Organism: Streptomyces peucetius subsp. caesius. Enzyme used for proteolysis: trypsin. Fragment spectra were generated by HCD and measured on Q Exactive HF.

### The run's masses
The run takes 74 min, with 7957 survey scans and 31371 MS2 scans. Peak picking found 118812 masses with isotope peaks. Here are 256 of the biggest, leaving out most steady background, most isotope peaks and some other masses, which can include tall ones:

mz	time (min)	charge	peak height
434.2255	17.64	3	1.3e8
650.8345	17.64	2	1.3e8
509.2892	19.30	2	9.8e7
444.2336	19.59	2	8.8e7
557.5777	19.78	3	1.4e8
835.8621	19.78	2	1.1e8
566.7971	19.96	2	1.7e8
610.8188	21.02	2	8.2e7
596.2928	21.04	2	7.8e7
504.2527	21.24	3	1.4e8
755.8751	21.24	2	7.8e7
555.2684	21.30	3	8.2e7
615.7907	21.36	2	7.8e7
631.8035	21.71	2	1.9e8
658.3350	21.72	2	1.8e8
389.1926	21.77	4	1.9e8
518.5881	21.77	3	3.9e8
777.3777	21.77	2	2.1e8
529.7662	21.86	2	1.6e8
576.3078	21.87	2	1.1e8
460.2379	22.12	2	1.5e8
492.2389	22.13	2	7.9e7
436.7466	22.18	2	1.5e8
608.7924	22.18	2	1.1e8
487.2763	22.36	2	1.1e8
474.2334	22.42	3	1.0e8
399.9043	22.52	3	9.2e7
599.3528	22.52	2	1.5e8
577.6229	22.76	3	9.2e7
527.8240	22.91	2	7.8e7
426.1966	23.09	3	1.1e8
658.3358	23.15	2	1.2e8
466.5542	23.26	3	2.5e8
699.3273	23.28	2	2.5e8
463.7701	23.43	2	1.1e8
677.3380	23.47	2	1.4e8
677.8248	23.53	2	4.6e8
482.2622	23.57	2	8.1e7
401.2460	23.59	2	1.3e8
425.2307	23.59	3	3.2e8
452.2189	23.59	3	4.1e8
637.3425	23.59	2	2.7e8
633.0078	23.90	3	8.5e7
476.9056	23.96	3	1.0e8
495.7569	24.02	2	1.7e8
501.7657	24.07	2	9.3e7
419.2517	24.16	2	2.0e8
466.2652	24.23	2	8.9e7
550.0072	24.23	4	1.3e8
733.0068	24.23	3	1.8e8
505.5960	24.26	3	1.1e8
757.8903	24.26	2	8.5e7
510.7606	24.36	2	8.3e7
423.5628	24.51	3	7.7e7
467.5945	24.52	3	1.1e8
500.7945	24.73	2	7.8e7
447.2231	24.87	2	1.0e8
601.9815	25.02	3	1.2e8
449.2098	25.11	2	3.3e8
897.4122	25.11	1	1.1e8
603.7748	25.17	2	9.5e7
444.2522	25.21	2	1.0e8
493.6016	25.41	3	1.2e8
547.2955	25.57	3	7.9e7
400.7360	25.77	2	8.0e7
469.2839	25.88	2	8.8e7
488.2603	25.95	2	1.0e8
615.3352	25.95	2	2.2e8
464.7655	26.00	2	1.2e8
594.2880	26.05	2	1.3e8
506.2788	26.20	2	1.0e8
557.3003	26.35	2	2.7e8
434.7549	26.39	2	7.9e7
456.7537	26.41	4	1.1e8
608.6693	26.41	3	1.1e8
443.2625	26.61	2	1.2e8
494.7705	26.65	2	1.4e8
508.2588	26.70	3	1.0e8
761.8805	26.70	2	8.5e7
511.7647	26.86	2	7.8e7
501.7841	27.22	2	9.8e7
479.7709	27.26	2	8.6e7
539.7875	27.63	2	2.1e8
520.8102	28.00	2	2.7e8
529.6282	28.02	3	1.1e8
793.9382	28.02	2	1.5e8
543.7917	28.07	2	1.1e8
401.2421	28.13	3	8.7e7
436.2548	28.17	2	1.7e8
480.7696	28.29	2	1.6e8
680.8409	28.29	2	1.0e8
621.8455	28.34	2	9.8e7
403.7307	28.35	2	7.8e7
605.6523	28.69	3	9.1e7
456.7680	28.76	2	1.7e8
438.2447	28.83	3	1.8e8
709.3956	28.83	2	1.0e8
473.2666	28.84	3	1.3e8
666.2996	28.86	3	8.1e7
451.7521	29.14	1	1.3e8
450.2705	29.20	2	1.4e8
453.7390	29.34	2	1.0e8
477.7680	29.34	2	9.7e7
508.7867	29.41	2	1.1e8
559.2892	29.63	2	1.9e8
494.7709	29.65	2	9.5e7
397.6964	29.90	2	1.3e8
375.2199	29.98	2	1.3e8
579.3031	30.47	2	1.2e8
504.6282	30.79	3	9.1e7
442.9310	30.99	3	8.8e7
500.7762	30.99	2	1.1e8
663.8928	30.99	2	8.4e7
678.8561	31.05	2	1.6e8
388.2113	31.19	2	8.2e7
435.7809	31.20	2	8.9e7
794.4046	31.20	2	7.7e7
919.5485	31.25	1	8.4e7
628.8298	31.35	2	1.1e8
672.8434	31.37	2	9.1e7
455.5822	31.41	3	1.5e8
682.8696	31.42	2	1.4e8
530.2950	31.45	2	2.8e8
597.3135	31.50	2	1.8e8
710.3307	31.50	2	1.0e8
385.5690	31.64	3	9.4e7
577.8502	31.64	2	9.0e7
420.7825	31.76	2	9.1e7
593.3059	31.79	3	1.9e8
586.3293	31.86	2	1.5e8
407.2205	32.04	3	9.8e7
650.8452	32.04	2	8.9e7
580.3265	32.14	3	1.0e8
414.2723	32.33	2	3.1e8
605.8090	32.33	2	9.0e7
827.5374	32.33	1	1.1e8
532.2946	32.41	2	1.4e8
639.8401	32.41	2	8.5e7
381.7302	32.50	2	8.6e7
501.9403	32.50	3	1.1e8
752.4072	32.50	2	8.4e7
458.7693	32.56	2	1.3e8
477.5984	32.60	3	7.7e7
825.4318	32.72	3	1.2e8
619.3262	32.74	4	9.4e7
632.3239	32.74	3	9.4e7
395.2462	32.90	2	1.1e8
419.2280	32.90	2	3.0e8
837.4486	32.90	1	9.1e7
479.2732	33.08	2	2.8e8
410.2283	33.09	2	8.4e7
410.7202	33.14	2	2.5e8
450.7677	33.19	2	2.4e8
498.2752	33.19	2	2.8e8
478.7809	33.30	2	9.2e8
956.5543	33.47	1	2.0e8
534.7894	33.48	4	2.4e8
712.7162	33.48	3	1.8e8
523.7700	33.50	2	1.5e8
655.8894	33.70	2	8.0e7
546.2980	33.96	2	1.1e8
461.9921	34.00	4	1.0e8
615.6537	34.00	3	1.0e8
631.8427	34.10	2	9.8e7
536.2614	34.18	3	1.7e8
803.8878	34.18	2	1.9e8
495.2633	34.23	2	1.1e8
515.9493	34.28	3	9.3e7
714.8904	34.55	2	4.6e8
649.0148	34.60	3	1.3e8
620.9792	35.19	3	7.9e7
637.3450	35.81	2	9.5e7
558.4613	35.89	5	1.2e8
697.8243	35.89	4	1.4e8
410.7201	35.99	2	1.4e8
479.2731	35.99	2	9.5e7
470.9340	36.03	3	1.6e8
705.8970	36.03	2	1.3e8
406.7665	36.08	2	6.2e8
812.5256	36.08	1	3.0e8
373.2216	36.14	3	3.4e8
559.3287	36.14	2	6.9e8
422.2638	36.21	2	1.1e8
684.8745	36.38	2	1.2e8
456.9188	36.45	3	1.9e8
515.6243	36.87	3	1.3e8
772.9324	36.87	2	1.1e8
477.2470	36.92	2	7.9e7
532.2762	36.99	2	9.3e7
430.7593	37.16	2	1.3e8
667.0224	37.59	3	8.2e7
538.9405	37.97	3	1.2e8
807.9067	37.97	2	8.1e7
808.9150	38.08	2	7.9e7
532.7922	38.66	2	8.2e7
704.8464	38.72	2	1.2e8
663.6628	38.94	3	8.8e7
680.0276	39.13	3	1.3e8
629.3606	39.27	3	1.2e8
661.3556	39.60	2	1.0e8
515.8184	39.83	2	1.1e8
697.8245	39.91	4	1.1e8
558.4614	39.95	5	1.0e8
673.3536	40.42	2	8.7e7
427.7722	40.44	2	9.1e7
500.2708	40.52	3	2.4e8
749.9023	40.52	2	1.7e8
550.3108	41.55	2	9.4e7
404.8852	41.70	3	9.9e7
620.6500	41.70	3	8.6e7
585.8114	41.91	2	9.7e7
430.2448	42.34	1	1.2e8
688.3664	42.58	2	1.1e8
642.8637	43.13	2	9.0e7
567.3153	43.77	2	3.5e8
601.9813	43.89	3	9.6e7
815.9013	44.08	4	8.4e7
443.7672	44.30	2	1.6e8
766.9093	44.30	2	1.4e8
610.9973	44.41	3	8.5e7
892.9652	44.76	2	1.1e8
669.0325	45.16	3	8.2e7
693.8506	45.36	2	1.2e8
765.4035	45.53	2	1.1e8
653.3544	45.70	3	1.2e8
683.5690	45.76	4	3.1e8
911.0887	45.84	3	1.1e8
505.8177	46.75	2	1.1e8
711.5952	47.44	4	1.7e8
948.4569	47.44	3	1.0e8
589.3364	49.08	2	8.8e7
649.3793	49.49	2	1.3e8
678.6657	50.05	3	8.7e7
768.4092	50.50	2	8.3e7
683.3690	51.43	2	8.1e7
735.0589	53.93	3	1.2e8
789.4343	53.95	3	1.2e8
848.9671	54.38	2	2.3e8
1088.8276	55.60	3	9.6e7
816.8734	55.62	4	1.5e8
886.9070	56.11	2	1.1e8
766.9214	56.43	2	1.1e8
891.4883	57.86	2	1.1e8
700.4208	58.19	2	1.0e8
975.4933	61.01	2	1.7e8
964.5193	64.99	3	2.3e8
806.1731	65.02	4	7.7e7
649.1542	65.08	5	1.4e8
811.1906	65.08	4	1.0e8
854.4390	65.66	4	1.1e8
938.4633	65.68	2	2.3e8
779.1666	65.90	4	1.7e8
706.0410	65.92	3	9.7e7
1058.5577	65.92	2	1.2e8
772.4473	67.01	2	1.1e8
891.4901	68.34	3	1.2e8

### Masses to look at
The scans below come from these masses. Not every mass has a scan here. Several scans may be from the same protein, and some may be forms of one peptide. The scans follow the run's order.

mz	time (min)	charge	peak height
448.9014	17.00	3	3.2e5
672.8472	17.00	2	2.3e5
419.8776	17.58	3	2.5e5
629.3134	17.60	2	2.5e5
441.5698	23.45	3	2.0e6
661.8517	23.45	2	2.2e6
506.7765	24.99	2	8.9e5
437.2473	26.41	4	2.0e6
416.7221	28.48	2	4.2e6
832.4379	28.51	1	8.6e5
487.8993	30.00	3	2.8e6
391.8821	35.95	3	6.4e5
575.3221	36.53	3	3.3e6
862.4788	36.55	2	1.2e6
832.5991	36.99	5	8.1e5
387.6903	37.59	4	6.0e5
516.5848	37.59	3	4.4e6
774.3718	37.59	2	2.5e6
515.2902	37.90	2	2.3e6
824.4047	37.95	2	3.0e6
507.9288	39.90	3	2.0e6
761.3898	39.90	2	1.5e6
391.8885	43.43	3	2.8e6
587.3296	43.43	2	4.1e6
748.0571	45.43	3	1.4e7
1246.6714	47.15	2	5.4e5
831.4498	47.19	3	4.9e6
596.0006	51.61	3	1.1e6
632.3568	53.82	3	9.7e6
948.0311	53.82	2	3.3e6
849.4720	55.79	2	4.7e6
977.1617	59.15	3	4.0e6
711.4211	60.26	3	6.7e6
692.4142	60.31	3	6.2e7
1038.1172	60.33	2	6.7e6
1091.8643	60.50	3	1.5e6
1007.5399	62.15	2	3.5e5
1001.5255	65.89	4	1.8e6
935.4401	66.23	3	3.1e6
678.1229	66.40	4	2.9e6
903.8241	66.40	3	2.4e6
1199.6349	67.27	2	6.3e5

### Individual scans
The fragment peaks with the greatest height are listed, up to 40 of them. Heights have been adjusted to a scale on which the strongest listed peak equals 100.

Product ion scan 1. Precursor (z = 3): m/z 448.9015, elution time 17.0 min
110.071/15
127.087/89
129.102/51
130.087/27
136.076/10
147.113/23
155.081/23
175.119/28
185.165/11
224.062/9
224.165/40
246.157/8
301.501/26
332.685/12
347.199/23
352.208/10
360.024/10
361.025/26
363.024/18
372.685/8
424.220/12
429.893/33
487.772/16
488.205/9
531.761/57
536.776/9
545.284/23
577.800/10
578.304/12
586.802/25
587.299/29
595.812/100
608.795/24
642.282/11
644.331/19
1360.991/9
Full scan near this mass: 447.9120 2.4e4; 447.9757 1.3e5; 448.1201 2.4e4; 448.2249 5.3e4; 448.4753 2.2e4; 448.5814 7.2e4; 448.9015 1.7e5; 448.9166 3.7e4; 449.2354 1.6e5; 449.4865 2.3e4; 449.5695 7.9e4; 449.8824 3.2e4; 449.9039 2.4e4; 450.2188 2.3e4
Explained peaks:
147.113 y1 +K
352.208 y6 2+
487.772 y8 2+ +RD
545.284 y9 2+ +D
595.812 y10 2+ +T
644.331 y11 2+ +P
429.893 y11 3+
155.081 b2 +GP
642.282 b6
129.102 y1-H2O
130.087 y1-NH3
536.776 y9-NH3 2+
586.802 y10-H2O 2+
587.299 y10-NH3 2+
127.087 a2
Candidate: GPTDRDVDRVSK
How sure: 99%
Competing matches: none
From: Biotin synthase (bioB, A0ABY6I1J7)

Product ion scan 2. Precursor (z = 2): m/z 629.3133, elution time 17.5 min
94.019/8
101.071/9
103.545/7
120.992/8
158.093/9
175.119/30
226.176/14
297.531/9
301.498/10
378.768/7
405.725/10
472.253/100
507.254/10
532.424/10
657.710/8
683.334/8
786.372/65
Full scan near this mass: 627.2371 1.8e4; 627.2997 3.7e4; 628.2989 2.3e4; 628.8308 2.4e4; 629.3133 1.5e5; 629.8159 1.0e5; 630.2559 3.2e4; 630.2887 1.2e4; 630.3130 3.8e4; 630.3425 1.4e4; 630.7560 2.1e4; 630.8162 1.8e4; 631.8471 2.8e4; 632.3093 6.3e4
Explained peaks:
175.119 y1 +R
472.253 y4 +PAE
786.372 b7
158.093 y1-NH3
101.071 imm(Q)
Candidate: ASQEVRDPAER
How sure: 60%
Competing matches: none

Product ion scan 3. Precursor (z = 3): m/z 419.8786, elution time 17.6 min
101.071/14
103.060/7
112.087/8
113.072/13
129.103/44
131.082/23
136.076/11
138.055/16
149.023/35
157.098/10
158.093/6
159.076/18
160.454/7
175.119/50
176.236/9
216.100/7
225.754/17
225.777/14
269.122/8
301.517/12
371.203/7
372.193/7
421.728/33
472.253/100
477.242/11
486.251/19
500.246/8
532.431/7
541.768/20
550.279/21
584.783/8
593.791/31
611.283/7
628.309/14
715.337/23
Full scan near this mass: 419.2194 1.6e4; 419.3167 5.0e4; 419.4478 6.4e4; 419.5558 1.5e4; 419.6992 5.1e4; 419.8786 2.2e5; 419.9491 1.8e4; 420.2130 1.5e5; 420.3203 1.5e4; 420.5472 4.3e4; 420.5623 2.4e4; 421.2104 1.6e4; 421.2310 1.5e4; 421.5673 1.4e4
Explained peaks:
175.119 y1 +R
472.253 y4 +PAE
372.193 y6 2+ +RD
421.728 y7 2+ +V
486.251 y8 2+ +E
550.279 y9 2+ +Q
593.791 y10 2+ +S
159.076 b2 +AS
158.093 y1-NH3
477.242 y8-H2O 2+
541.768 y9-NH3 2+
584.783 y10-H2O 2+
269.122 b3-H2O
131.082 a2
216.100 int SQ
371.203 int VRD
500.246 int EVRD
101.071 imm(Q)
112.087 imm(R-NH3)
Candidate: ASQEVRDPAER
How sure: 99%
Competing matches: none

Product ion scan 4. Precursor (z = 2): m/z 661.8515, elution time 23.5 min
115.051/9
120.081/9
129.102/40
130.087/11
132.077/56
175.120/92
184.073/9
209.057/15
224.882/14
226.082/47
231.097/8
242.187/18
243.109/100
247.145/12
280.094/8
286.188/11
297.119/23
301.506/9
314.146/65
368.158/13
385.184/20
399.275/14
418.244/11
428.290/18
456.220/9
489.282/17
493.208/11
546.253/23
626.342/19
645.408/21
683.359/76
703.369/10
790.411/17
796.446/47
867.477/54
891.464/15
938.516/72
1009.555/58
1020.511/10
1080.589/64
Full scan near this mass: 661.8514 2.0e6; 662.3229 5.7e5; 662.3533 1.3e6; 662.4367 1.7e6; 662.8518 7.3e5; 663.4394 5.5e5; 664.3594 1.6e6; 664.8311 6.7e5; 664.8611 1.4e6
Explained peaks:
175.120 y1 +R
418.244 y4 +TAA
489.282 y5 +A
626.342 y6 +H
683.359 y7 +G
796.446 y8 +L
867.477 y9 +A
938.516 y10 +A
1009.555 y11 +A
1080.589 y12 +A
243.109 b2 +NQ
314.146 b3 +A
385.184 b4 +A
456.220 b5 +A
226.082 b2-NH3
297.119 b3-NH3
368.158 b4-NH3
Candidate: NQAAAALGHATAAR
How sure: 99%
Competing matches: none

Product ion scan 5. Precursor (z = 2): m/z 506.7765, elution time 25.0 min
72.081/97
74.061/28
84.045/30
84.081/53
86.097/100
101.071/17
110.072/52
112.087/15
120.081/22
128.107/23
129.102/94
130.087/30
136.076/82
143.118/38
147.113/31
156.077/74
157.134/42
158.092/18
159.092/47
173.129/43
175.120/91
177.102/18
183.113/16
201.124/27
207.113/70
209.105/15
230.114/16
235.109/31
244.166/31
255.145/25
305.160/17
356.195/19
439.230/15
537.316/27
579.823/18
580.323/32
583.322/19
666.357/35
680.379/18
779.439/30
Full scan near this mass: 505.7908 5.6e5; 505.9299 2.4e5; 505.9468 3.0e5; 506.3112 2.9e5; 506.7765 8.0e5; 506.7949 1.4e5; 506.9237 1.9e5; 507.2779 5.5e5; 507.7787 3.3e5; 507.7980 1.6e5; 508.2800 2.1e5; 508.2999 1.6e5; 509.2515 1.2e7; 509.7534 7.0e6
Explained peaks: nothing assigned
Candidate: no reliable match

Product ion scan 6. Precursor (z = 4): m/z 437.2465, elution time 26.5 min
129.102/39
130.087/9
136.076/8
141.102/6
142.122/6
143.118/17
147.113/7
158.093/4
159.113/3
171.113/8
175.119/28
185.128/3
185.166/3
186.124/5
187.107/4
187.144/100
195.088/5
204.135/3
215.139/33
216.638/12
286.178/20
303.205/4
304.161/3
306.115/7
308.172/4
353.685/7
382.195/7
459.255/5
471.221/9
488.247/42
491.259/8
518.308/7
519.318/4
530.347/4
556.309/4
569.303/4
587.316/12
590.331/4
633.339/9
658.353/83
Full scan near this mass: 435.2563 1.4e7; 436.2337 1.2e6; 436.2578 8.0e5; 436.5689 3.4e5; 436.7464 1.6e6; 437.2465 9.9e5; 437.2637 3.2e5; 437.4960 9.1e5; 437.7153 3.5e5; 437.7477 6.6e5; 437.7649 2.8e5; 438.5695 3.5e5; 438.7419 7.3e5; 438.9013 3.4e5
Explained peaks: nothing assigned
Candidate: none found

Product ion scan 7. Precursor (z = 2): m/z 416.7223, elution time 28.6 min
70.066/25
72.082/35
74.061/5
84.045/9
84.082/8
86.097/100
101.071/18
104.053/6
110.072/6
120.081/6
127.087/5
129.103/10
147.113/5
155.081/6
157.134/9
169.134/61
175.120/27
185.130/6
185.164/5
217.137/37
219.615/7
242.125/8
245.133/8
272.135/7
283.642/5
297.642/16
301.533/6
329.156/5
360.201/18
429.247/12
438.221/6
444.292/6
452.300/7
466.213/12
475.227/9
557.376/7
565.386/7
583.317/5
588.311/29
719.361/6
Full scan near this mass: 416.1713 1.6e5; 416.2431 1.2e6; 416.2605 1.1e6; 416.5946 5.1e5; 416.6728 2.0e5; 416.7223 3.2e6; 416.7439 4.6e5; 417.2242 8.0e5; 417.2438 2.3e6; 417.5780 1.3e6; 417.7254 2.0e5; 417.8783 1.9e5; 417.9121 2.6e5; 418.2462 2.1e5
Explained peaks:
175.120 y1 +R
360.201 y3 +NA
475.227 y4 +D
588.311 y5 +L
719.361 y6 +M
245.133 b2 +LM
217.137 a2
86.097 imm(L/I)
104.053 imm(M)
Candidate: LMLDNAR
How sure: 99%
Competing matches: none

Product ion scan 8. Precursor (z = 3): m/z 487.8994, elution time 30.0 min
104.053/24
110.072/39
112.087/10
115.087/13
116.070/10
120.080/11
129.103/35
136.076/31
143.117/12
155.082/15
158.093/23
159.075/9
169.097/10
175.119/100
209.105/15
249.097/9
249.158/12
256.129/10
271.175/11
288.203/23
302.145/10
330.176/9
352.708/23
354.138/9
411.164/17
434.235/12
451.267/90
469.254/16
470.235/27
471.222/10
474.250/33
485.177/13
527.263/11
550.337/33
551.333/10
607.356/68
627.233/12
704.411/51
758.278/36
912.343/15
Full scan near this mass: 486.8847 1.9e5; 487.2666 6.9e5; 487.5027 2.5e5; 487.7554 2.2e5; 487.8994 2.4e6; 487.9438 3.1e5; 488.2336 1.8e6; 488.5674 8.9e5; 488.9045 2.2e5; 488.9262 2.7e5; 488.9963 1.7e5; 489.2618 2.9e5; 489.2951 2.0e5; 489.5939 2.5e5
Explained peaks:
175.119 y1 +R
288.203 y2 +I
451.267 y3 +Y
550.337 y4 +V
607.356 y5 +G
704.411 y6 +P
352.708 y6 2+
485.177 b4
758.278 b7 +ASD
912.343 b9 +PG
158.093 y1-NH3
271.175 y2-NH3
434.235 y3-NH3
155.082 int PG
159.075 int AS
209.105 int HA
354.138 int SEH
411.164 int HASD
104.053 imm(M)
110.072 imm(H)
112.087 imm(R-NH3)
136.076 imm(Y)
Candidate: MSEHASDPGVYIR
How sure: 99%
Competing matches: none
From: Methylmalonyl Co-A mutase-associated GTPase MeaB (meaB, A0ABY6II47)

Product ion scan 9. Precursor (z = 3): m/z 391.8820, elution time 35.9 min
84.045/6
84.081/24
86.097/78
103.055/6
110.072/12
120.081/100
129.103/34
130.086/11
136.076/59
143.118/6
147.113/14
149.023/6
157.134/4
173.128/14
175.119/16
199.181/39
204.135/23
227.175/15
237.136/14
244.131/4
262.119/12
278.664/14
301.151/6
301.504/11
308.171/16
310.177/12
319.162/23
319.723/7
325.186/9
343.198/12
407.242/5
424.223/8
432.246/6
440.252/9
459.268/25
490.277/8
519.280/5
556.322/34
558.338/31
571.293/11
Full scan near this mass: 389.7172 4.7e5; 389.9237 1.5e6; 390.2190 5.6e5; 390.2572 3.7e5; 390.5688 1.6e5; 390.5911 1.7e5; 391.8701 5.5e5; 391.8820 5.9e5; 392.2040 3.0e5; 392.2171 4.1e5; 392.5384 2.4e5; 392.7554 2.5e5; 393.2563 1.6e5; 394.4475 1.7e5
Explained peaks:
147.113 y1 +K
204.135 y2 +G
319.162 y3 +N[+0.9840]
432.246 y4 +L
519.280 y5 +S
237.136 b2 +VH
308.171 b3 +A
407.242 b4 +V
129.103 y1-H2O
130.086 y1-NH3
301.151 y3-H2O
490.277 b5-H2O
84.081 imm(K-NH3)
86.097 imm(L/I)
110.072 imm(H)
120.081 imm(F)
Candidate: VHAVTFSLN[+0.9840]GK
How sure: 99%
Competing matches: none

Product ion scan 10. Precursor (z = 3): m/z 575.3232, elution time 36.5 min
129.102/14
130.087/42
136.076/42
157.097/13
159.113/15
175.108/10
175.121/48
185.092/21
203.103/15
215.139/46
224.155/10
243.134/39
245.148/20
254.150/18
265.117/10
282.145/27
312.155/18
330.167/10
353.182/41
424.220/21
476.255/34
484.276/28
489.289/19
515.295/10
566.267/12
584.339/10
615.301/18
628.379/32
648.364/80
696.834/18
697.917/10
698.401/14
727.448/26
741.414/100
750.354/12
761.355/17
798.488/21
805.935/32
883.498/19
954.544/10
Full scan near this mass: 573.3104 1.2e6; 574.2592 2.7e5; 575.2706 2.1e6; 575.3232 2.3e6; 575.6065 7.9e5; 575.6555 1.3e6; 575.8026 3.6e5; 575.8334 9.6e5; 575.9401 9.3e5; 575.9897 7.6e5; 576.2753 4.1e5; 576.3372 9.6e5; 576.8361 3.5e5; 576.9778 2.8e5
Explained peaks:
175.121 y1 +R
883.498 y9
954.544 y10 +A
584.339 y12 2+ +GR
648.364 y14 2+ +GA
741.414 y16 2+ +SV
805.935 y17 2+ +E
243.134 b2 +IE
330.167 b3 +S
312.155 b3-H2O
215.139 a2
129.102 int VG-CO
157.097 int VG
Candidate: IESVGAGRAPEGLGGVVR
How sure: 90%
Competing matches: none

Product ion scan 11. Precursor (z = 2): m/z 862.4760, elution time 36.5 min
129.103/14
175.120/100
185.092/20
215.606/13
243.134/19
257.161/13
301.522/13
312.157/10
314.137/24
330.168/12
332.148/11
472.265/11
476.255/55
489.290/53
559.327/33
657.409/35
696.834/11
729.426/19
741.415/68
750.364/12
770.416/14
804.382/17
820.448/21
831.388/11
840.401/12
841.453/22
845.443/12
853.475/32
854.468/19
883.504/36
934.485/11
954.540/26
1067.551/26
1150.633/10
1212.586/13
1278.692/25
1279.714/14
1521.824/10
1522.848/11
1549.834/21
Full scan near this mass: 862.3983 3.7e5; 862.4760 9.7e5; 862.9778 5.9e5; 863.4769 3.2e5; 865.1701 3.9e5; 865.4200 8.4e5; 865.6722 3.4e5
The same neutral mass as scan 10, at another charge and at about the same time. The peaks in common include that scan's b2, b3, y1, y9, y10 and y16 2+.
Explained peaks:
175.120 y1 +R
657.409 y7
883.504 y9 +PE
954.540 y10 +A
741.415 y16 2+
243.134 b2 +IE
330.168 b3 +S
770.416 b8
841.453 b9 +A
1067.551 b11 +PE
1549.834 b17
257.161 y2-NH3
1150.633 y12-NH3
1278.692 y14-NH3
312.157 b3-H2O
853.475 parent-H2O 2+
Candidate: IESVGAGRAPEGLGGVVR
How sure: 90%
Competing matches: none

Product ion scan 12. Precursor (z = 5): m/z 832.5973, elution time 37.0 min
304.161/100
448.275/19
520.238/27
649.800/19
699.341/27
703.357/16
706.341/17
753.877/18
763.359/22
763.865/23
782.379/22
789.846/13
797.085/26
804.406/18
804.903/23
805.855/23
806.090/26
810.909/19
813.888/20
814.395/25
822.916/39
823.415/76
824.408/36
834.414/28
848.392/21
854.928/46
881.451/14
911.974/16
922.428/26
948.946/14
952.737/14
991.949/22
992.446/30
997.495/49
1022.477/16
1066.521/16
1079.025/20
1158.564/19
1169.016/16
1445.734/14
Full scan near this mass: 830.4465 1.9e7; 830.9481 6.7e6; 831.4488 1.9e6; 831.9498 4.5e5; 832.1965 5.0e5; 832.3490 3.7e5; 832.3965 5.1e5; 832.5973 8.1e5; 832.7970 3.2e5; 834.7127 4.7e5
Explained peaks:
448.275 y4
703.357 y12 2+
753.877 y13 2+ +T
804.406 y14 2+ +T
854.928 y15 2+ +T
997.495 y18 2+ +GDI
1079.025 y19 2+ +Y
699.341 b7
649.800 b12 2+
706.341 b13 2+ +L
763.359 b14 2+ +N
813.888 b15 2+ +T
848.392 b16-H2O 2+
991.949 b19-H2O 2+
992.446 b19-NH3 2+
763.865 b14 2+ M+1
804.903 y14 2+ M+1
814.395 b15 2+ M+1
Candidate: LRDAGADAYNHNLNTSEGTYGDITTTHTYADRVDTVTK at M+2
How sure: 85%
Competing matches: none
From: Biotin synthase (bioB, A0ABY6I1J7)

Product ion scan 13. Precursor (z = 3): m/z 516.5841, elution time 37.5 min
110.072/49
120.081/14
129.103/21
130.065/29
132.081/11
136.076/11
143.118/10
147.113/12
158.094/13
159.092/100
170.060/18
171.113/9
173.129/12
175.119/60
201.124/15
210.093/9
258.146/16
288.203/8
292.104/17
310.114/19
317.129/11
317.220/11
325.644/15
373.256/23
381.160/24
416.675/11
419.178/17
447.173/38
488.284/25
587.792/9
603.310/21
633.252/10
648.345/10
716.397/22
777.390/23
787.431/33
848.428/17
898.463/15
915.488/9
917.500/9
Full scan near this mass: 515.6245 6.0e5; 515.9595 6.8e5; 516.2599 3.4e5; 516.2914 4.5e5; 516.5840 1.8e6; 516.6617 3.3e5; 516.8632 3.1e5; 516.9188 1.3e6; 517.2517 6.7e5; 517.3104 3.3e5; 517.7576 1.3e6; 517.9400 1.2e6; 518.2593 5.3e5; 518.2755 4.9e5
Explained peaks:
175.119 y1 +R
373.256 y3 +VV
488.284 y4 +D
603.310 y5 +D
716.397 y6 +L
787.431 y7 +A
915.488 y8 +Q
310.114 b3 +HGD
447.173 b4 +H
633.252 b5 +W
317.129 b5 2+
381.160 b6 2+ +Q
416.675 b7 2+ +A
158.094 y1-NH3
898.463 y8-NH3
292.104 b3-H2O
419.178 a4
110.072 imm(H)
159.092 imm(W)
Candidate: HGDHWQALDDVVR
How sure: 99%
Competing matches: none

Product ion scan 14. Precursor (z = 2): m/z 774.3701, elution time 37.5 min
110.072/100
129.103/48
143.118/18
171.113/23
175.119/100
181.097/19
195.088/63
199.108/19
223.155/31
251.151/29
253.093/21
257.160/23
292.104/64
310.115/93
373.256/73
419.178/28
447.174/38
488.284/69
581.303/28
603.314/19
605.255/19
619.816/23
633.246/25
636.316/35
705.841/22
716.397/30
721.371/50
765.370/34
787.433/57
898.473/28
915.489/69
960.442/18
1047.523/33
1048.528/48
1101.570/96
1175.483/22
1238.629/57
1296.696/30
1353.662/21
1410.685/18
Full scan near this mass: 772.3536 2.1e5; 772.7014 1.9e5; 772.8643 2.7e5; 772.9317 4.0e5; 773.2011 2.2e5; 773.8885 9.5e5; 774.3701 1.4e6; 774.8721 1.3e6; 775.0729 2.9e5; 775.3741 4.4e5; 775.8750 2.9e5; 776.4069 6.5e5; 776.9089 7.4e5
Same neutral mass as scan 13, at another charge and at about the same time. Recurring here: that scan's b5, y1, y3, y4, y5, y6, y7 and y8.
Explained peaks:
175.119 y1 +R
373.256 y3 +VV
488.284 y4 +D
603.314 y5 +D
716.397 y6 +L
787.433 y7 +A
915.489 y8 +Q
1101.570 y9 +W
1238.629 y10 +H
619.816 y10 2+
1353.662 y11 +D
1410.685 y12 +G
705.841 y12 2+
195.088 b2 +HG
310.115 b3 +D
447.174 b4 +H
633.246 b5 +W
1175.483 b10
257.160 y2-NH3
898.473 y8-NH3
292.104 b3-H2O
419.178 a4
605.255 a5
765.370 parent-H2O 2+
253.093 int DH
110.072 imm(H)
Candidate: HGDHWQALDDVVR
How sure: 99%
Competing matches: none

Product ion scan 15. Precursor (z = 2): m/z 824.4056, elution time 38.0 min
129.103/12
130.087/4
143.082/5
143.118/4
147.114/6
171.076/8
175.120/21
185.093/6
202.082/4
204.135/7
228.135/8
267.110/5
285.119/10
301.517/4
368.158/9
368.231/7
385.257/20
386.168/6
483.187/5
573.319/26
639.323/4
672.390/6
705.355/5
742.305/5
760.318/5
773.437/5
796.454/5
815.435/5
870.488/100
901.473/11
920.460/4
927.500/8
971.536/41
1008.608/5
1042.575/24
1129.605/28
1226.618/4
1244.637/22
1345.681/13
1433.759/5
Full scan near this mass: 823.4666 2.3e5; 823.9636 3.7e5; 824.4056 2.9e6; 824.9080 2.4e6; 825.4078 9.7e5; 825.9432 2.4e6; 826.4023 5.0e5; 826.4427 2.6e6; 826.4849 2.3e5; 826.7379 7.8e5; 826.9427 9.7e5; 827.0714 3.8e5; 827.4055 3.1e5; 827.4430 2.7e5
Explained peaks:
175.120 y1 +R
385.257 y3 +PI
573.319 y5 +GM
672.390 y6 +V
773.437 y7 +T
870.488 y8 +P
971.536 y9 +T
1042.575 y10 +A
1129.605 y11 +S
1244.637 y12 +D
1345.681 y13 +T
202.082 b3 +GGS
368.231 y3-NH3
1226.618 y12-H2O
285.119 b4-H2O
386.168 b5-H2O
760.318 b9-H2O
Candidate: GGSTTDSATPTVGMPIR
How sure: 99%
Competing matches: none

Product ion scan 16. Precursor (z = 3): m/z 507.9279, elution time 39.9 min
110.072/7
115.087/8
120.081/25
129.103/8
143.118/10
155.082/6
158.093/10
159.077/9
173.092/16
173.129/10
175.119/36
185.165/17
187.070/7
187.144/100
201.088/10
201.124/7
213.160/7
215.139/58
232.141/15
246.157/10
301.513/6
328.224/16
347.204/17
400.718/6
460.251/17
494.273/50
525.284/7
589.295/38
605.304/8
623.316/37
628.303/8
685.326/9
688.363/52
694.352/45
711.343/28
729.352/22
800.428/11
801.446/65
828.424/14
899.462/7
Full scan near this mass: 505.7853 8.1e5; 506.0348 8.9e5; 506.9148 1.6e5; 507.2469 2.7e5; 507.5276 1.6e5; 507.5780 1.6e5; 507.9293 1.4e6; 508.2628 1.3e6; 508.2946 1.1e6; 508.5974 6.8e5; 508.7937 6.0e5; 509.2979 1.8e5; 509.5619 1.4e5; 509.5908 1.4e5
Explained peaks:
175.119 y1 +R
246.157 y2 +A
347.204 y3 +T
494.273 y4 +F
623.316 y5 +E
694.352 y6 +A
187.070 b2 +AD
628.303 b6
729.352 b7 +T
828.424 b8 +V
899.462 b9 +A
158.093 y1-NH3
605.304 y5-H2O
711.343 b7-H2O
159.077 a2
800.428 a8
120.081 imm(F)
Candidate: ADDRGLTVAEFTAR
How sure: 99%
Competing matches: none
Probable second peptide in the scan: TLLVEVEGR (2+), giving b2 215.139, y2 232.141, b3 328.224, y4 460.251, y5 589.295, y6 688.363, y7 801.446

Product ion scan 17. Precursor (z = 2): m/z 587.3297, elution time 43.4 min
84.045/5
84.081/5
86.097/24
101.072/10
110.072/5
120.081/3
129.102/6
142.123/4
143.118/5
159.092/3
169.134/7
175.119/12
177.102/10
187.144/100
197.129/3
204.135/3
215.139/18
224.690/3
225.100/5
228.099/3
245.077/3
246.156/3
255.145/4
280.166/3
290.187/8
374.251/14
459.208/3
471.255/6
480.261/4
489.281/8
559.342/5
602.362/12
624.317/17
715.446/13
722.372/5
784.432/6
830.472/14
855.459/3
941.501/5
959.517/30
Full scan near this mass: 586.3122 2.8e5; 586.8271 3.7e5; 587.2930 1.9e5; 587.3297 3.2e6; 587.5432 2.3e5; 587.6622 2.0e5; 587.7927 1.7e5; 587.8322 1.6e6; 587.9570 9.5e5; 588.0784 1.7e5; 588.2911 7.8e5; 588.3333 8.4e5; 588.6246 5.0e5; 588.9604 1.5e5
Explained peaks:
175.119 y1 +R
246.156 y2 +A
374.251 y3 +K
489.281 y4 +D
602.362 y5 +L
715.446 y6 +L
830.472 y7 +D
959.517 y8 +E
480.261 y8 2+
215.139 b2 +TI
459.208 b4 +ED
941.501 y8-H2O
471.255 y8-H2O 2+
197.129 b2-H2O
187.144 a2
245.077 int ED
84.045 imm(E-H2O)
84.081 imm(K-NH3)
86.097 imm(L/I)
Candidate: TIEDLLDKAR
How sure: 99%
Competing matches: none

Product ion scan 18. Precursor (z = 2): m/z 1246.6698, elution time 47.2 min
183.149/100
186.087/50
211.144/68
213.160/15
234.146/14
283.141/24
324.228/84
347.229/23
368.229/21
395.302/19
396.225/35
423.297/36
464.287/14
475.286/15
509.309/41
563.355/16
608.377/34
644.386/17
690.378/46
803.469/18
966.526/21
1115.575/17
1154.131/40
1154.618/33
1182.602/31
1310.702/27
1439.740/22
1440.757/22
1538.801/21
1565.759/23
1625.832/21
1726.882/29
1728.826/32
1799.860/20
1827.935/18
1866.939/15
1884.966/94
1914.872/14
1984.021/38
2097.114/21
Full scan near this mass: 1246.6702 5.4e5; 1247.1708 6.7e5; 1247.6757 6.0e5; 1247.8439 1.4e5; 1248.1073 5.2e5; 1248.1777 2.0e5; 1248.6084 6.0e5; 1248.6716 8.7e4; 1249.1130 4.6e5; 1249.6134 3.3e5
Explained peaks:
234.146 y2 +SK
347.229 y3 +L
475.286 y4 +Q
690.378 y6 +SQ
803.469 y7 +L
966.526 y8 +Y
1182.602 y10 +SE
1310.702 y11 +K
1439.740 y12 +E
1538.801 y13 +V
1625.832 y14 +S
1726.882 y15 +T
1827.935 y16 +T
1884.966 y17 +G
1984.021 y18 +V
2097.114 y19 +L
1154.131 y21 2+ +PI
186.087 b2 +GQ
283.141 b3 +P
396.225 b4 +I
509.309 b5 +L
608.377 b6 +V
1866.939 y17-H2O
368.229 a4
183.149 int PI-CO
211.144 int PI
213.160 int LV
324.228 int PIL
423.297 int PILV
Candidate: GQPILVGTTSVEKSEYLSQQLSK
How sure: 99%
Competing matches: none

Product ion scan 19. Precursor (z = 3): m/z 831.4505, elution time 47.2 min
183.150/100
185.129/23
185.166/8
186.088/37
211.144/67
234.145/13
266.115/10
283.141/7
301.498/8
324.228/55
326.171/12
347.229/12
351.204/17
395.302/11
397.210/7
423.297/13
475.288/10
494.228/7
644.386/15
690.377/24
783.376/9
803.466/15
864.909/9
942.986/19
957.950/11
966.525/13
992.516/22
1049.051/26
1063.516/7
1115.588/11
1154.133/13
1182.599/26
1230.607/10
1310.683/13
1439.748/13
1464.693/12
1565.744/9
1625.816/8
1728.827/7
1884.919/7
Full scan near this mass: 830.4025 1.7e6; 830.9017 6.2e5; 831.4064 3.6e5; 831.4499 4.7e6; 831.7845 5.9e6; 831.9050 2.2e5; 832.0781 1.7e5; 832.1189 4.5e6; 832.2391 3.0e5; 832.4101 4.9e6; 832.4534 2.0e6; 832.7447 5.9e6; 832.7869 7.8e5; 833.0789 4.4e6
Same neutral mass as scan 18, at another charge and at about the same time. Shared peaks include scan 18's y6, y7, y8, y10, y11, y12, y14 and y21 2+.
Explained peaks:
234.145 y2 +SK
347.229 y3 +L
475.288 y4 +Q
690.377 y6 +SQ
803.466 y7 +L
966.525 y8 +Y
1182.599 y10 +SE
1310.683 y11 +K
1439.748 y12 +E
1625.816 y14 +SV
942.986 y17 2+ +GTT
992.516 y18 2+ +V
1049.051 y19 2+ +L
1154.133 y21 2+ +PI
186.088 b2 +GQ
283.141 b3 +P
266.115 b3-NH3
183.150 int PI-CO
211.144 int PI
324.228 int PIL
423.297 int PILV
Candidate: GQPILVGTTSVEKSEYLSQQLSK
How sure: 99%
Competing matches: none

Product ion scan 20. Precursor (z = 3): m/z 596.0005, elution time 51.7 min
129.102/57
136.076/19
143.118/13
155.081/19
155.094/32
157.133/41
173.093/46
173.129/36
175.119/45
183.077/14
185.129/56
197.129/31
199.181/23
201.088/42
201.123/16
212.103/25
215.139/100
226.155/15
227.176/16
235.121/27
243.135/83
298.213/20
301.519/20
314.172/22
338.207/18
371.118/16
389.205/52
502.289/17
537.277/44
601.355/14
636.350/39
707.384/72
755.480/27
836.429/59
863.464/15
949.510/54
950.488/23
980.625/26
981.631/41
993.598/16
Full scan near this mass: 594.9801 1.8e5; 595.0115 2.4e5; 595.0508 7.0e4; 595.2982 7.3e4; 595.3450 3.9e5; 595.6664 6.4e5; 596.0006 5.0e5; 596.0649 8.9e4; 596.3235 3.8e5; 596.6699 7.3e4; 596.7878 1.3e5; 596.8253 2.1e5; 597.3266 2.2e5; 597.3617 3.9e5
Explained peaks: nothing assigned
Candidate: unassigned

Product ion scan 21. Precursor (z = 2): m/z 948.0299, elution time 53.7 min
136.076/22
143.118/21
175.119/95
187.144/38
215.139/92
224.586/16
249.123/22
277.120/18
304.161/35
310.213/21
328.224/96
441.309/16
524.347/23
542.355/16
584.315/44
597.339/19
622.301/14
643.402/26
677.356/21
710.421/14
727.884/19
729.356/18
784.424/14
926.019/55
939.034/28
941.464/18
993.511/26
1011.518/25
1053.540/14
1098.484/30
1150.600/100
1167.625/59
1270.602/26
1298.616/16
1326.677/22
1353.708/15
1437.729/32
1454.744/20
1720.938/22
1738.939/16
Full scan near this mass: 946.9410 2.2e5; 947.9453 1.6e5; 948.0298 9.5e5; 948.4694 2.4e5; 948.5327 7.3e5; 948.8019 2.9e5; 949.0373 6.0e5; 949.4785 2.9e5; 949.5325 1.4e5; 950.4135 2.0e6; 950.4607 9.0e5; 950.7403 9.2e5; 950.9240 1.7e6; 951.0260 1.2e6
Explained peaks:
175.119 y1 +R
643.402 y5
1167.625 y11
584.315 y11 2+
1353.708 y12 +W
677.356 y12 2+
1454.744 y13 +T
727.884 y13 2+
784.424 y14 2+ +I
215.139 b2 +TL
328.224 b3 +L
441.309 b4 +I
542.355 b5 +T
1720.938 b16
1053.540 y10-NH3
1150.600 y11-NH3
1437.729 y13-NH3
310.213 b3-H2O
524.347 b5-H2O
710.421 b6-H2O
187.144 a2
939.034 parent-H2O 2+
Candidate: TLLITWPGSGPENVVRR
How sure: 90%
Competing matches: none

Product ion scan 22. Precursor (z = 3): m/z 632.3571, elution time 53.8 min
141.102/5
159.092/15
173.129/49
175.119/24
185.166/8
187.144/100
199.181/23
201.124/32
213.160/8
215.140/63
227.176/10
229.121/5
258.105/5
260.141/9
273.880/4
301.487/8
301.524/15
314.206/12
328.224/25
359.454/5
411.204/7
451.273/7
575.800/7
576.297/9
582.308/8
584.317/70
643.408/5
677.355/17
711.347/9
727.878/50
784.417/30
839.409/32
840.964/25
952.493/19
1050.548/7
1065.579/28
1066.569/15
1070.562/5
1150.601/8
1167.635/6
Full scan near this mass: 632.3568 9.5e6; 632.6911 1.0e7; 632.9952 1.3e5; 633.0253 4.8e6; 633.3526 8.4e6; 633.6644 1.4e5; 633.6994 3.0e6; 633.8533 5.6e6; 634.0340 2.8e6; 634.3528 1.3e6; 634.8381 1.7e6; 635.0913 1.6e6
The same neutral mass as scan 21, in a different charge state and at about the same time. Shared peaks include scan 21's b3, y1, y5, y11, y11 2+, y12 2+, y13 2+ and y14 2+.
Explained peaks:
175.119 y1 +R
643.408 y5
1070.562 y10
1167.635 y11 +P
584.317 y11 2+
677.355 y12 2+ +W
727.878 y13 2+ +T
784.417 y14 2+ +I
840.964 y15 2+ +L
215.140 b2 +TL
328.224 b3 +L
1150.601 y11-NH3
575.800 y11-NH3 2+
187.144 a2
199.181 int LL-CO
227.176 int LL
159.092 imm(W)
576.297 y11-NH3 2+ M+1
Candidate: TLLITWPGSGPENVVRR
How sure: 99%
Competing matches: none
Probable second peptide in the scan: TVLIQEMIYR (2+), giving b2 201.124, b3 314.206, y4 582.308, y5 711.347, y6 839.409, y7 952.493, y8 1065.579

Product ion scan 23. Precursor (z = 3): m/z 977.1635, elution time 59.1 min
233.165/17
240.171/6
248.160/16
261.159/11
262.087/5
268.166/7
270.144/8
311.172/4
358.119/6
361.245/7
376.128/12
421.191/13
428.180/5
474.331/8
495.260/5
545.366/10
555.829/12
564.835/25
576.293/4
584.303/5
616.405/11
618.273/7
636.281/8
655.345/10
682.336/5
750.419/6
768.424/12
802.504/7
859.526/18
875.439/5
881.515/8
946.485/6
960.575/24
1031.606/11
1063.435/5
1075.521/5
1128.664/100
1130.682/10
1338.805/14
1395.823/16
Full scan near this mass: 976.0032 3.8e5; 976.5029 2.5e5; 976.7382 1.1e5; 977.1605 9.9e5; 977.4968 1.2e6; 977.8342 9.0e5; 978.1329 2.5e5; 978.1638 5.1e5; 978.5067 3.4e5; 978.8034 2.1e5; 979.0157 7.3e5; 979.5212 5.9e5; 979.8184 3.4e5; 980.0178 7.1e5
Explained peaks:
248.160 y2 +TK
361.245 y3 +I
474.331 y4 +L
545.366 y5 +A
616.405 y6 +A
802.504 y8 +SV
859.526 y9 +G
960.575 y10 +T
1031.606 y11 +A
1128.664 y12 +P
564.835 y12 2+
1338.805 y14 +PL
1395.823 y15 +G
261.159 b2 +FI
421.191 b3 +C[+57.0215]
636.281 b5 +TN
555.829 y12-H2O 2+
618.273 b5-H2O
233.165 a2
262.087 int C[+57.0215]T
268.166 int GPL
270.144 int PAT
358.119 int C[+57.0215]TN-H2O
376.128 int C[+57.0215]TN
428.180 int TNPD
Candidate: FIC[+57.0215]TNPDNTGPSTEGPLPATGSVAALITK
How sure: 99%
Competing matches: none

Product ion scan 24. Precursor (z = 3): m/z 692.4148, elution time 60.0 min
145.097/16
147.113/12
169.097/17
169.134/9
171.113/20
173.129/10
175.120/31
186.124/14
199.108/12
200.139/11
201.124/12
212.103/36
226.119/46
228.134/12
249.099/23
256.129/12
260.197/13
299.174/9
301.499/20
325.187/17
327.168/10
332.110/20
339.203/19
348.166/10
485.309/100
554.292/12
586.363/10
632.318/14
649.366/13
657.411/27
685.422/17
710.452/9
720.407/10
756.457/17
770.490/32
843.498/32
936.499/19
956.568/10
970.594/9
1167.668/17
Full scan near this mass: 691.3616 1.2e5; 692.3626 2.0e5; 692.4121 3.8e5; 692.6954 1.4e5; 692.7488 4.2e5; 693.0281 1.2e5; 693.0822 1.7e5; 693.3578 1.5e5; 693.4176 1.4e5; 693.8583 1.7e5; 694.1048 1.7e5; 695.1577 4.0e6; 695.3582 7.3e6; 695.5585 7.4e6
Explained peaks:
147.113 y1 +K
260.197 y2 +L
485.309 y4 +PQ
685.422 y6 +SI
756.457 y7 +A
843.498 y8 +S
956.568 y9 +I
1167.668 y11 +PN
199.108 b2 +TP
256.129 b3 +G
327.168 b4 +A
554.292 b6 +NI
649.366 b7-H2O
171.113 a2
228.134 a3
299.174 a4
173.129 int IS-CO
201.124 int IS
212.103 int PN
226.119 int PQ
325.187 int LPN
339.203 int IPQ
Candidate: TPGANIIKLPNISASIPQLK
How sure: 99%
Competing matches: none

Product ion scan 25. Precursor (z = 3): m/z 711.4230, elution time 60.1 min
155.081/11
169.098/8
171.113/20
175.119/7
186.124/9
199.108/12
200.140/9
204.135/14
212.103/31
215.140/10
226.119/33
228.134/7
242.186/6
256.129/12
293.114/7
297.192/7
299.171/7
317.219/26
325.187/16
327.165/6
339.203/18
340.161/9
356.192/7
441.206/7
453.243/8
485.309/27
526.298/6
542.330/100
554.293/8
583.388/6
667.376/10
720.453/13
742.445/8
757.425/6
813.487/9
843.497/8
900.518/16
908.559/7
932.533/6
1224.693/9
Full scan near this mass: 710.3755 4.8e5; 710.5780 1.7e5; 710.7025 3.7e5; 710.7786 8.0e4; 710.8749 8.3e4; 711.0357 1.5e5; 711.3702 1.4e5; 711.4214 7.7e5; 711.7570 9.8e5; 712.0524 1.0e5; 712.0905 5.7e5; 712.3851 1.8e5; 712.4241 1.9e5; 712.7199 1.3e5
Explained peaks: nothing assigned
Candidate: unknown

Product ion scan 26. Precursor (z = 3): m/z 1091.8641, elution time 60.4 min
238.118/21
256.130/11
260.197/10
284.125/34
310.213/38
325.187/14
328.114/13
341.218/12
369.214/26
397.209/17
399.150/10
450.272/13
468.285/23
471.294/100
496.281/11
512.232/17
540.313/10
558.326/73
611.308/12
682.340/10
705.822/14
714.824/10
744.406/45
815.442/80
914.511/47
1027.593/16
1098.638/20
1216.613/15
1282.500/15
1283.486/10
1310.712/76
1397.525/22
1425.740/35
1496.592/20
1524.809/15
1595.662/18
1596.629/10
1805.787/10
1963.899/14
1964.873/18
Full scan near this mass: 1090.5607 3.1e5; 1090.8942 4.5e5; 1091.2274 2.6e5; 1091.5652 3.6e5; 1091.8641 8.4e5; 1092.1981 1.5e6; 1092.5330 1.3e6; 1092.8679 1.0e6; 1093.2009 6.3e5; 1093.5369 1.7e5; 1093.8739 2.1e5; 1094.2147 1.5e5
Explained peaks:
260.197 y2 +LK
471.294 y4 +PN
558.326 y5 +S
744.406 y6 +W
815.442 y7 +A
914.511 y8 +V
1027.593 y9 +L
1098.638 y10 +A
1310.712 y12 +PD
1425.740 y13 +D
1524.809 y14 +V
256.130 b3 +GTP
369.214 b4 +I
468.285 b5 +V
540.313 y5-H2O
238.118 b3-H2O
450.272 b5-H2O
341.218 a4
284.125 int PDA
310.213 int PIV
325.187 int PNL
328.114 int DPD
397.209 int PDAL
399.150 int DPDA
496.281 int PDALV
Candidate: GTPIVVDC[+57.0215]GRGEDETYVDPDALVAWSPNLK
How sure: 99%
Competing matches: none

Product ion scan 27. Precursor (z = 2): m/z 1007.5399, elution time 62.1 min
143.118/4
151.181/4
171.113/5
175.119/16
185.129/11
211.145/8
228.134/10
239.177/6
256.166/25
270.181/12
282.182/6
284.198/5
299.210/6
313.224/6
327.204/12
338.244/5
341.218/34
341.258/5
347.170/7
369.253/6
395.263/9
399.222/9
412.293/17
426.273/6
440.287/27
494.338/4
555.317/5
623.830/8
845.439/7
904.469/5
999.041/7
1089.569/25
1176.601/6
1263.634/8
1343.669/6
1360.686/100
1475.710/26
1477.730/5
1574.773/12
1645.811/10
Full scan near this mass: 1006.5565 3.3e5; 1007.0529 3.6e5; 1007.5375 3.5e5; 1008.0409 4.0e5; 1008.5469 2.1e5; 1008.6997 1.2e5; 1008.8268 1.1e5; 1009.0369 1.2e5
Explained peaks:
175.119 y1 +R
347.170 y3 +GD
845.439 y9
1089.569 y11 +PF
1176.601 y12 +S
1263.634 y13 +S
1360.686 y14 +P
1475.710 y15 +D
1574.773 y16 +V
1645.811 y17 +A
256.166 b3 +VGV
369.253 b4 +L
440.287 b5 +A
555.317 y5-H2O
1343.669 y14-NH3
341.258 a4
412.293 a5
143.118 int AV-CO
171.113 int AV
185.129 int LA
270.181 int GVL
284.198 int VLA
341.218 int GVLA
399.222 int LAVD
Candidate: VGVLAVDPSSPFSGGALLGDR
How sure: 99%
Competing matches: none
From: Methylmalonyl Co-A mutase-associated GTPase MeaB (meaB, A0ABY6II47)

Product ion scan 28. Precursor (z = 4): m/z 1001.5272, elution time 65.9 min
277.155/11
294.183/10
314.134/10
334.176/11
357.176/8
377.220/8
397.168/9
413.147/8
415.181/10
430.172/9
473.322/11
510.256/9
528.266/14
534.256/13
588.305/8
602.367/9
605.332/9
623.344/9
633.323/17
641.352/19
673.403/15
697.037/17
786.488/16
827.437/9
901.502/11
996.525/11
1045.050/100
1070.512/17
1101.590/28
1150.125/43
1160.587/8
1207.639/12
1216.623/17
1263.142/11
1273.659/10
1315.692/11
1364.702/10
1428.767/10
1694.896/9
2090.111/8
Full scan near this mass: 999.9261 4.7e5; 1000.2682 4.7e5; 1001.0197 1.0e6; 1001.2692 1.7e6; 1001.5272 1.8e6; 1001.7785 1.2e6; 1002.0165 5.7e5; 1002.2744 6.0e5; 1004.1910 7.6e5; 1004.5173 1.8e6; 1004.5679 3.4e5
Explained peaks:
473.322 y4
602.367 y5 +E
673.403 y6 +A
786.488 y7 +I
901.502 y8 +D
1101.590 y10 +AE
1216.623 y11 +D
1315.692 y12 +V
1428.767 y13 +L
1694.896 y15 +HE
996.525 y18 2+ +PVT
1045.050 y19 2+ +P
697.037 y19 3+
1150.125 y21 2+ +PL
1207.639 y22 2+ +D
1364.702 y24 2+ +WQ
277.155 b2 +YL
334.176 b3 +G
534.256 b5 +AE
633.323 b6 +V
1160.587 b11
1273.659 b12 +L
1263.142 y23-NH3 2+
605.332 a6
294.183 int PPV
314.134 int PSE
357.176 int GAEV
415.181 int PSET
430.172 int WQD
528.266 int PSETL
641.352 int PSETLL
Candidate: YLGAEVPSETLLWQDPLPPVTHELVDAEDIAELKGR at M+2
How sure: 99%
Competing matches: none

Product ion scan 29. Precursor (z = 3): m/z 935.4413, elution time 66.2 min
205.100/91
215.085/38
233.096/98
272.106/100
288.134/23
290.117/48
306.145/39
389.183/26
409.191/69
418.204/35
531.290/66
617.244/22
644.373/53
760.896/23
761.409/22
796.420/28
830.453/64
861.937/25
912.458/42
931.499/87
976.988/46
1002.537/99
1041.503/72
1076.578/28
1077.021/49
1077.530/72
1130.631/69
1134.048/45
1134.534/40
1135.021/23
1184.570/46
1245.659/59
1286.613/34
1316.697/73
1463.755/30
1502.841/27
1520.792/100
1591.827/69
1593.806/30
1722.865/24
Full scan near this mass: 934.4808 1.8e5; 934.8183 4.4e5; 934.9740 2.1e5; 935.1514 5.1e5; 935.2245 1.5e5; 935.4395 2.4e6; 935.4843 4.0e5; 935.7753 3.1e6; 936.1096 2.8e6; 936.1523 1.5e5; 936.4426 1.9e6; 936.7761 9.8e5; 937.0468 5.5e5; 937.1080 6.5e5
Explained peaks:
418.204 y3 +QDR
531.290 y4 +L
644.373 y5 +L
830.453 y6 +W
931.499 y7 +T
1002.537 y8 +A
1130.631 y9 +K
1245.659 y10 +D
1316.697 y11 +A
1463.755 y12 +F
1520.792 y13 +G
760.896 y13 2+
1591.827 y14 +A
796.420 y14 2+
1722.865 y15 +M
861.937 y15 2+
912.458 y16 2+ +T
976.988 y17 2+ +E
1041.503 y18 2+ +E
1077.021 y19 2+ +A
1134.048 y20 2+ +N
1184.570 y21 2+ +T
1286.613 y23 2+ +GF
233.096 b2 +MT
290.117 b3 +G
215.085 b2-H2O
272.106 b3-H2O
205.100 a2
288.134 int TW
306.145 int TGF
1077.530 y19 2+ M+1
Candidate: MTGFTNAEETMAGFADKATWLLQDR
How sure: 99%
Competing matches: none

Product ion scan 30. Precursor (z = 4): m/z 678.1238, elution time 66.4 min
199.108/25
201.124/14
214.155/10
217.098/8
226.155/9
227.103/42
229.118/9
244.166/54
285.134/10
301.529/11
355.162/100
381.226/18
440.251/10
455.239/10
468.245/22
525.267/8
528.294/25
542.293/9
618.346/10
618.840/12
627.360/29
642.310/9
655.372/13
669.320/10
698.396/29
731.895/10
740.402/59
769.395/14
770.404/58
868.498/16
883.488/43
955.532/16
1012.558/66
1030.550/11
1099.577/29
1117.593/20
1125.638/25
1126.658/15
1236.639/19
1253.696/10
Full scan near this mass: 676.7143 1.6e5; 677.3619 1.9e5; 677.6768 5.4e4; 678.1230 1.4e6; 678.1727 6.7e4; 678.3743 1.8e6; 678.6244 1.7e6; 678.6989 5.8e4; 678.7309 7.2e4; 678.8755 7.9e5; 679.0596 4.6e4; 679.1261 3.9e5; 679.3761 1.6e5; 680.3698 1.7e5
Explained peaks:
244.166 y2 +PK
381.226 y3 +H
528.294 y4 +F
627.360 y5 +V
698.396 y6 +A
868.498 y8 +GL
955.532 y9 +S
1012.558 y10 +G
1125.638 y11 +I
1253.696 y12 +Q
740.402 y14 2+ +PE
542.293 b5
655.372 b6 +L
770.404 b7 +D
883.488 b8 +L
1030.550 b9 +F
1117.593 b10 +S
226.155 y2-H2O
618.346 y12-H2O 2+
618.840 y12-NH3 2+
731.895 y14-NH3 2+
525.267 b5-NH3
1099.577 b10-H2O
199.108 int PE-CO
201.124 int SI
227.103 int PE
229.118 int LD
285.134 int FH
355.162 int PEQ
455.239 int AVFH
468.245 int IPEQ
Candidate: KLGNELDLFSIPEQIGSGLAVFHPK
How sure: 99%
Competing matches: none

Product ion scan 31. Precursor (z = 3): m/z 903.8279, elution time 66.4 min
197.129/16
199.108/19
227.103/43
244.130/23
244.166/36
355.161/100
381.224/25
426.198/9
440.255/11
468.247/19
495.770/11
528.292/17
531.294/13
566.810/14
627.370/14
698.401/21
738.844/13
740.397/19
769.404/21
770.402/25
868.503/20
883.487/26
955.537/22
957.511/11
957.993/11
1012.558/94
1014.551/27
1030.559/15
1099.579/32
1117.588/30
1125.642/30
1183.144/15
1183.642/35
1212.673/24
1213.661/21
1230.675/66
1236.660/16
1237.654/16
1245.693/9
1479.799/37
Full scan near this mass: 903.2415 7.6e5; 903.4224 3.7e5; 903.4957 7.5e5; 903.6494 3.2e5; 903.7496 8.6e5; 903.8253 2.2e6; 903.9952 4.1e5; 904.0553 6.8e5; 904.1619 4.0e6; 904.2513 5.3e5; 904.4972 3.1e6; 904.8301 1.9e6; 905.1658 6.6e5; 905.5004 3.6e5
The same neutral mass as scan 30, at another charge and at about the same time. Shared peaks include scan 30's y4, y5, y6, y8, y9, y10, y11 and y14 2+.
Explained peaks:
244.166 y2 +PK
381.224 y3 +H
528.292 y4 +F
627.370 y5 +V
698.401 y6 +A
868.503 y8 +GL
955.537 y9 +S
1012.558 y10 +G
1125.642 y11 +I
1479.799 y14 +PEQ
740.397 y14 2+
770.402 b7
883.487 b8 +L
1030.559 b9 +F
1117.588 b10 +S
1230.675 b11 +I
1099.579 b10-H2O
1212.673 b11-H2O
1213.661 b11-NH3
199.108 int PE-CO
227.103 int PE
355.161 int PEQ
468.247 int IPEQ
Candidate: KLGNELDLFSIPEQIGSGLAVFHPK
How sure: 99%
Competing matches: none

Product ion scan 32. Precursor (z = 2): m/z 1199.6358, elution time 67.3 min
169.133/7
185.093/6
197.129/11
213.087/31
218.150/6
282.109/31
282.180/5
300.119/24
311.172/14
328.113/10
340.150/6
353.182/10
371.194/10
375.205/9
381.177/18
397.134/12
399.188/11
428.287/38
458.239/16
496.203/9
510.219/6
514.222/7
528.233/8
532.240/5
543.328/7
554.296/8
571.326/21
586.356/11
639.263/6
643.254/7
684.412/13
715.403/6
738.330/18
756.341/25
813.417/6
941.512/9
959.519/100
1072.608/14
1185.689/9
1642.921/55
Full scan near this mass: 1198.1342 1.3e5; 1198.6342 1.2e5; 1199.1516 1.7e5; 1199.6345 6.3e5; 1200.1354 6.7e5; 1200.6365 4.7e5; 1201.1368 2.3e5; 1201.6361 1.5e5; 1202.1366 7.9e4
Explained peaks:
218.150 y2 +AK
428.287 y4 +PL
586.356 y6 +GT
715.403 y7 +E
959.519 y9 +PF
1072.608 y10 +I
1185.689 y11 +L
1642.921 y15
756.341 b7
941.512 y9-H2O
340.150 b3-H2O
639.263 b6-H2O
738.330 b7-H2O
169.133 int VP-CO
185.093 int DP-CO
197.129 int VP
213.087 int DP
282.109 int PDS-H2O
282.180 int PLA
300.119 int PDS
311.172 int PVN
328.113 int DPD
375.205 int NFL
399.188 int PDSV
458.239 int PVNF
532.240 int PFEGT
571.326 int PVNFL
684.412 int PVNFLI
Candidate: ELDPDSVPVNFLIPFEGTPLAK
How sure: 90%
Competing matches: none
From: Biotin synthase (bioB, A0ABY6I1J7)

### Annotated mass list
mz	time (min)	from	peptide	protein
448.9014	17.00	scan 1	GPTDRDVDRVSK	bioB
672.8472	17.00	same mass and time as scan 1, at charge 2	GPTDRDVDRVSK	bioB
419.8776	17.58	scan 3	ASQEVRDPAER	-
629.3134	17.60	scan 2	ASQEVRDPAER (uncertain)	-
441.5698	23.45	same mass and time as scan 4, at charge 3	NQAAAALGHATAAR	-
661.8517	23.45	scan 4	NQAAAALGHATAAR	-
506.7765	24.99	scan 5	unknown	-
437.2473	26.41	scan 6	unknown	-
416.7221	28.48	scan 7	LMLDNAR	-
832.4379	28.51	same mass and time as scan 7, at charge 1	LMLDNAR	-
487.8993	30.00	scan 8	MSEHASDPGVYIR	meaB
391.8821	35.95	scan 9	VHAVTFSLN[+0.9840]GK	-
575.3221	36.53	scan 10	IESVGAGRAPEGLGGVVR	-
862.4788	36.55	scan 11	IESVGAGRAPEGLGGVVR	-
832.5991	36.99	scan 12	LRDAGADAYNHNLNTSEGTYGDITTTHTYADRVDTVTK at M+2	bioB
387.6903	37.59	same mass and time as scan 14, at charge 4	HGDHWQALDDVVR	-
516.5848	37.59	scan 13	HGDHWQALDDVVR	-
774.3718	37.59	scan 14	HGDHWQALDDVVR	-
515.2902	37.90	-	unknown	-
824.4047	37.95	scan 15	GGSTTDSATPTVGMPIR	-
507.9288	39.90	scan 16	ADDRGLTVAEFTAR	-
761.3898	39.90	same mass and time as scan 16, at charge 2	ADDRGLTVAEFTAR	-
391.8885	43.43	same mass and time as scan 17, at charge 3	TIEDLLDKAR	-
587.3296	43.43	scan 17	TIEDLLDKAR	-
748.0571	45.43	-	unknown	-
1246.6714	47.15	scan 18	GQPILVGTTSVEKSEYLSQQLSK	-
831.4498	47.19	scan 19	GQPILVGTTSVEKSEYLSQQLSK	-
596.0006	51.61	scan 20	unknown	-
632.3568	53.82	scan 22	TLLITWPGSGPENVVRR	-
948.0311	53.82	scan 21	TLLITWPGSGPENVVRR	-
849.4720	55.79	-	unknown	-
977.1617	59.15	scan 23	FIC[+57.0215]TNPDNTGPSTEGPLPATGSVAALITK	-
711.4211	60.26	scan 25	unknown	-
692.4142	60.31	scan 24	TPGANIIKLPNISASIPQLK	-
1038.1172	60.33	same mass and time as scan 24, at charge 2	TPGANIIKLPNISASIPQLK	-
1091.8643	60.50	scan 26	GTPIVVDC[+57.0215]GRGEDETYVDPDALVAWSPNLK	-
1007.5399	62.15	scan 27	VGVLAVDPSSPFSGGALLGDR	meaB
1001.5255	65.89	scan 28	YLGAEVPSETLLWQDPLPPVTHELVDAEDIAELKGR at M+2	-
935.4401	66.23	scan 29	MTGFTNAEETMAGFADKATWLLQDR	-
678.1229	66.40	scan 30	KLGNELDLFSIPEQIGSGLAVFHPK	-
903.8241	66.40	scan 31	KLGNELDLFSIPEQIGSGLAVFHPK	-
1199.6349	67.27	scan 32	ELDPDSVPVNFLIPFEGTPLAK	bioB

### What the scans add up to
- Scans 1, 12 and 32: 3 peptides of Biotin synthase (bioB, A0ABY6I1J7). These scans cover residues 116-127, 156-193 and 225-246 of its 397 residues.
- Scans 8 and 27: 2 peptides of Methylmalonyl Co-A mutase-associated GTPase MeaB (meaB, A0ABY6II47). These scans cover residues 78-98 and 101-113 of its 318 residues.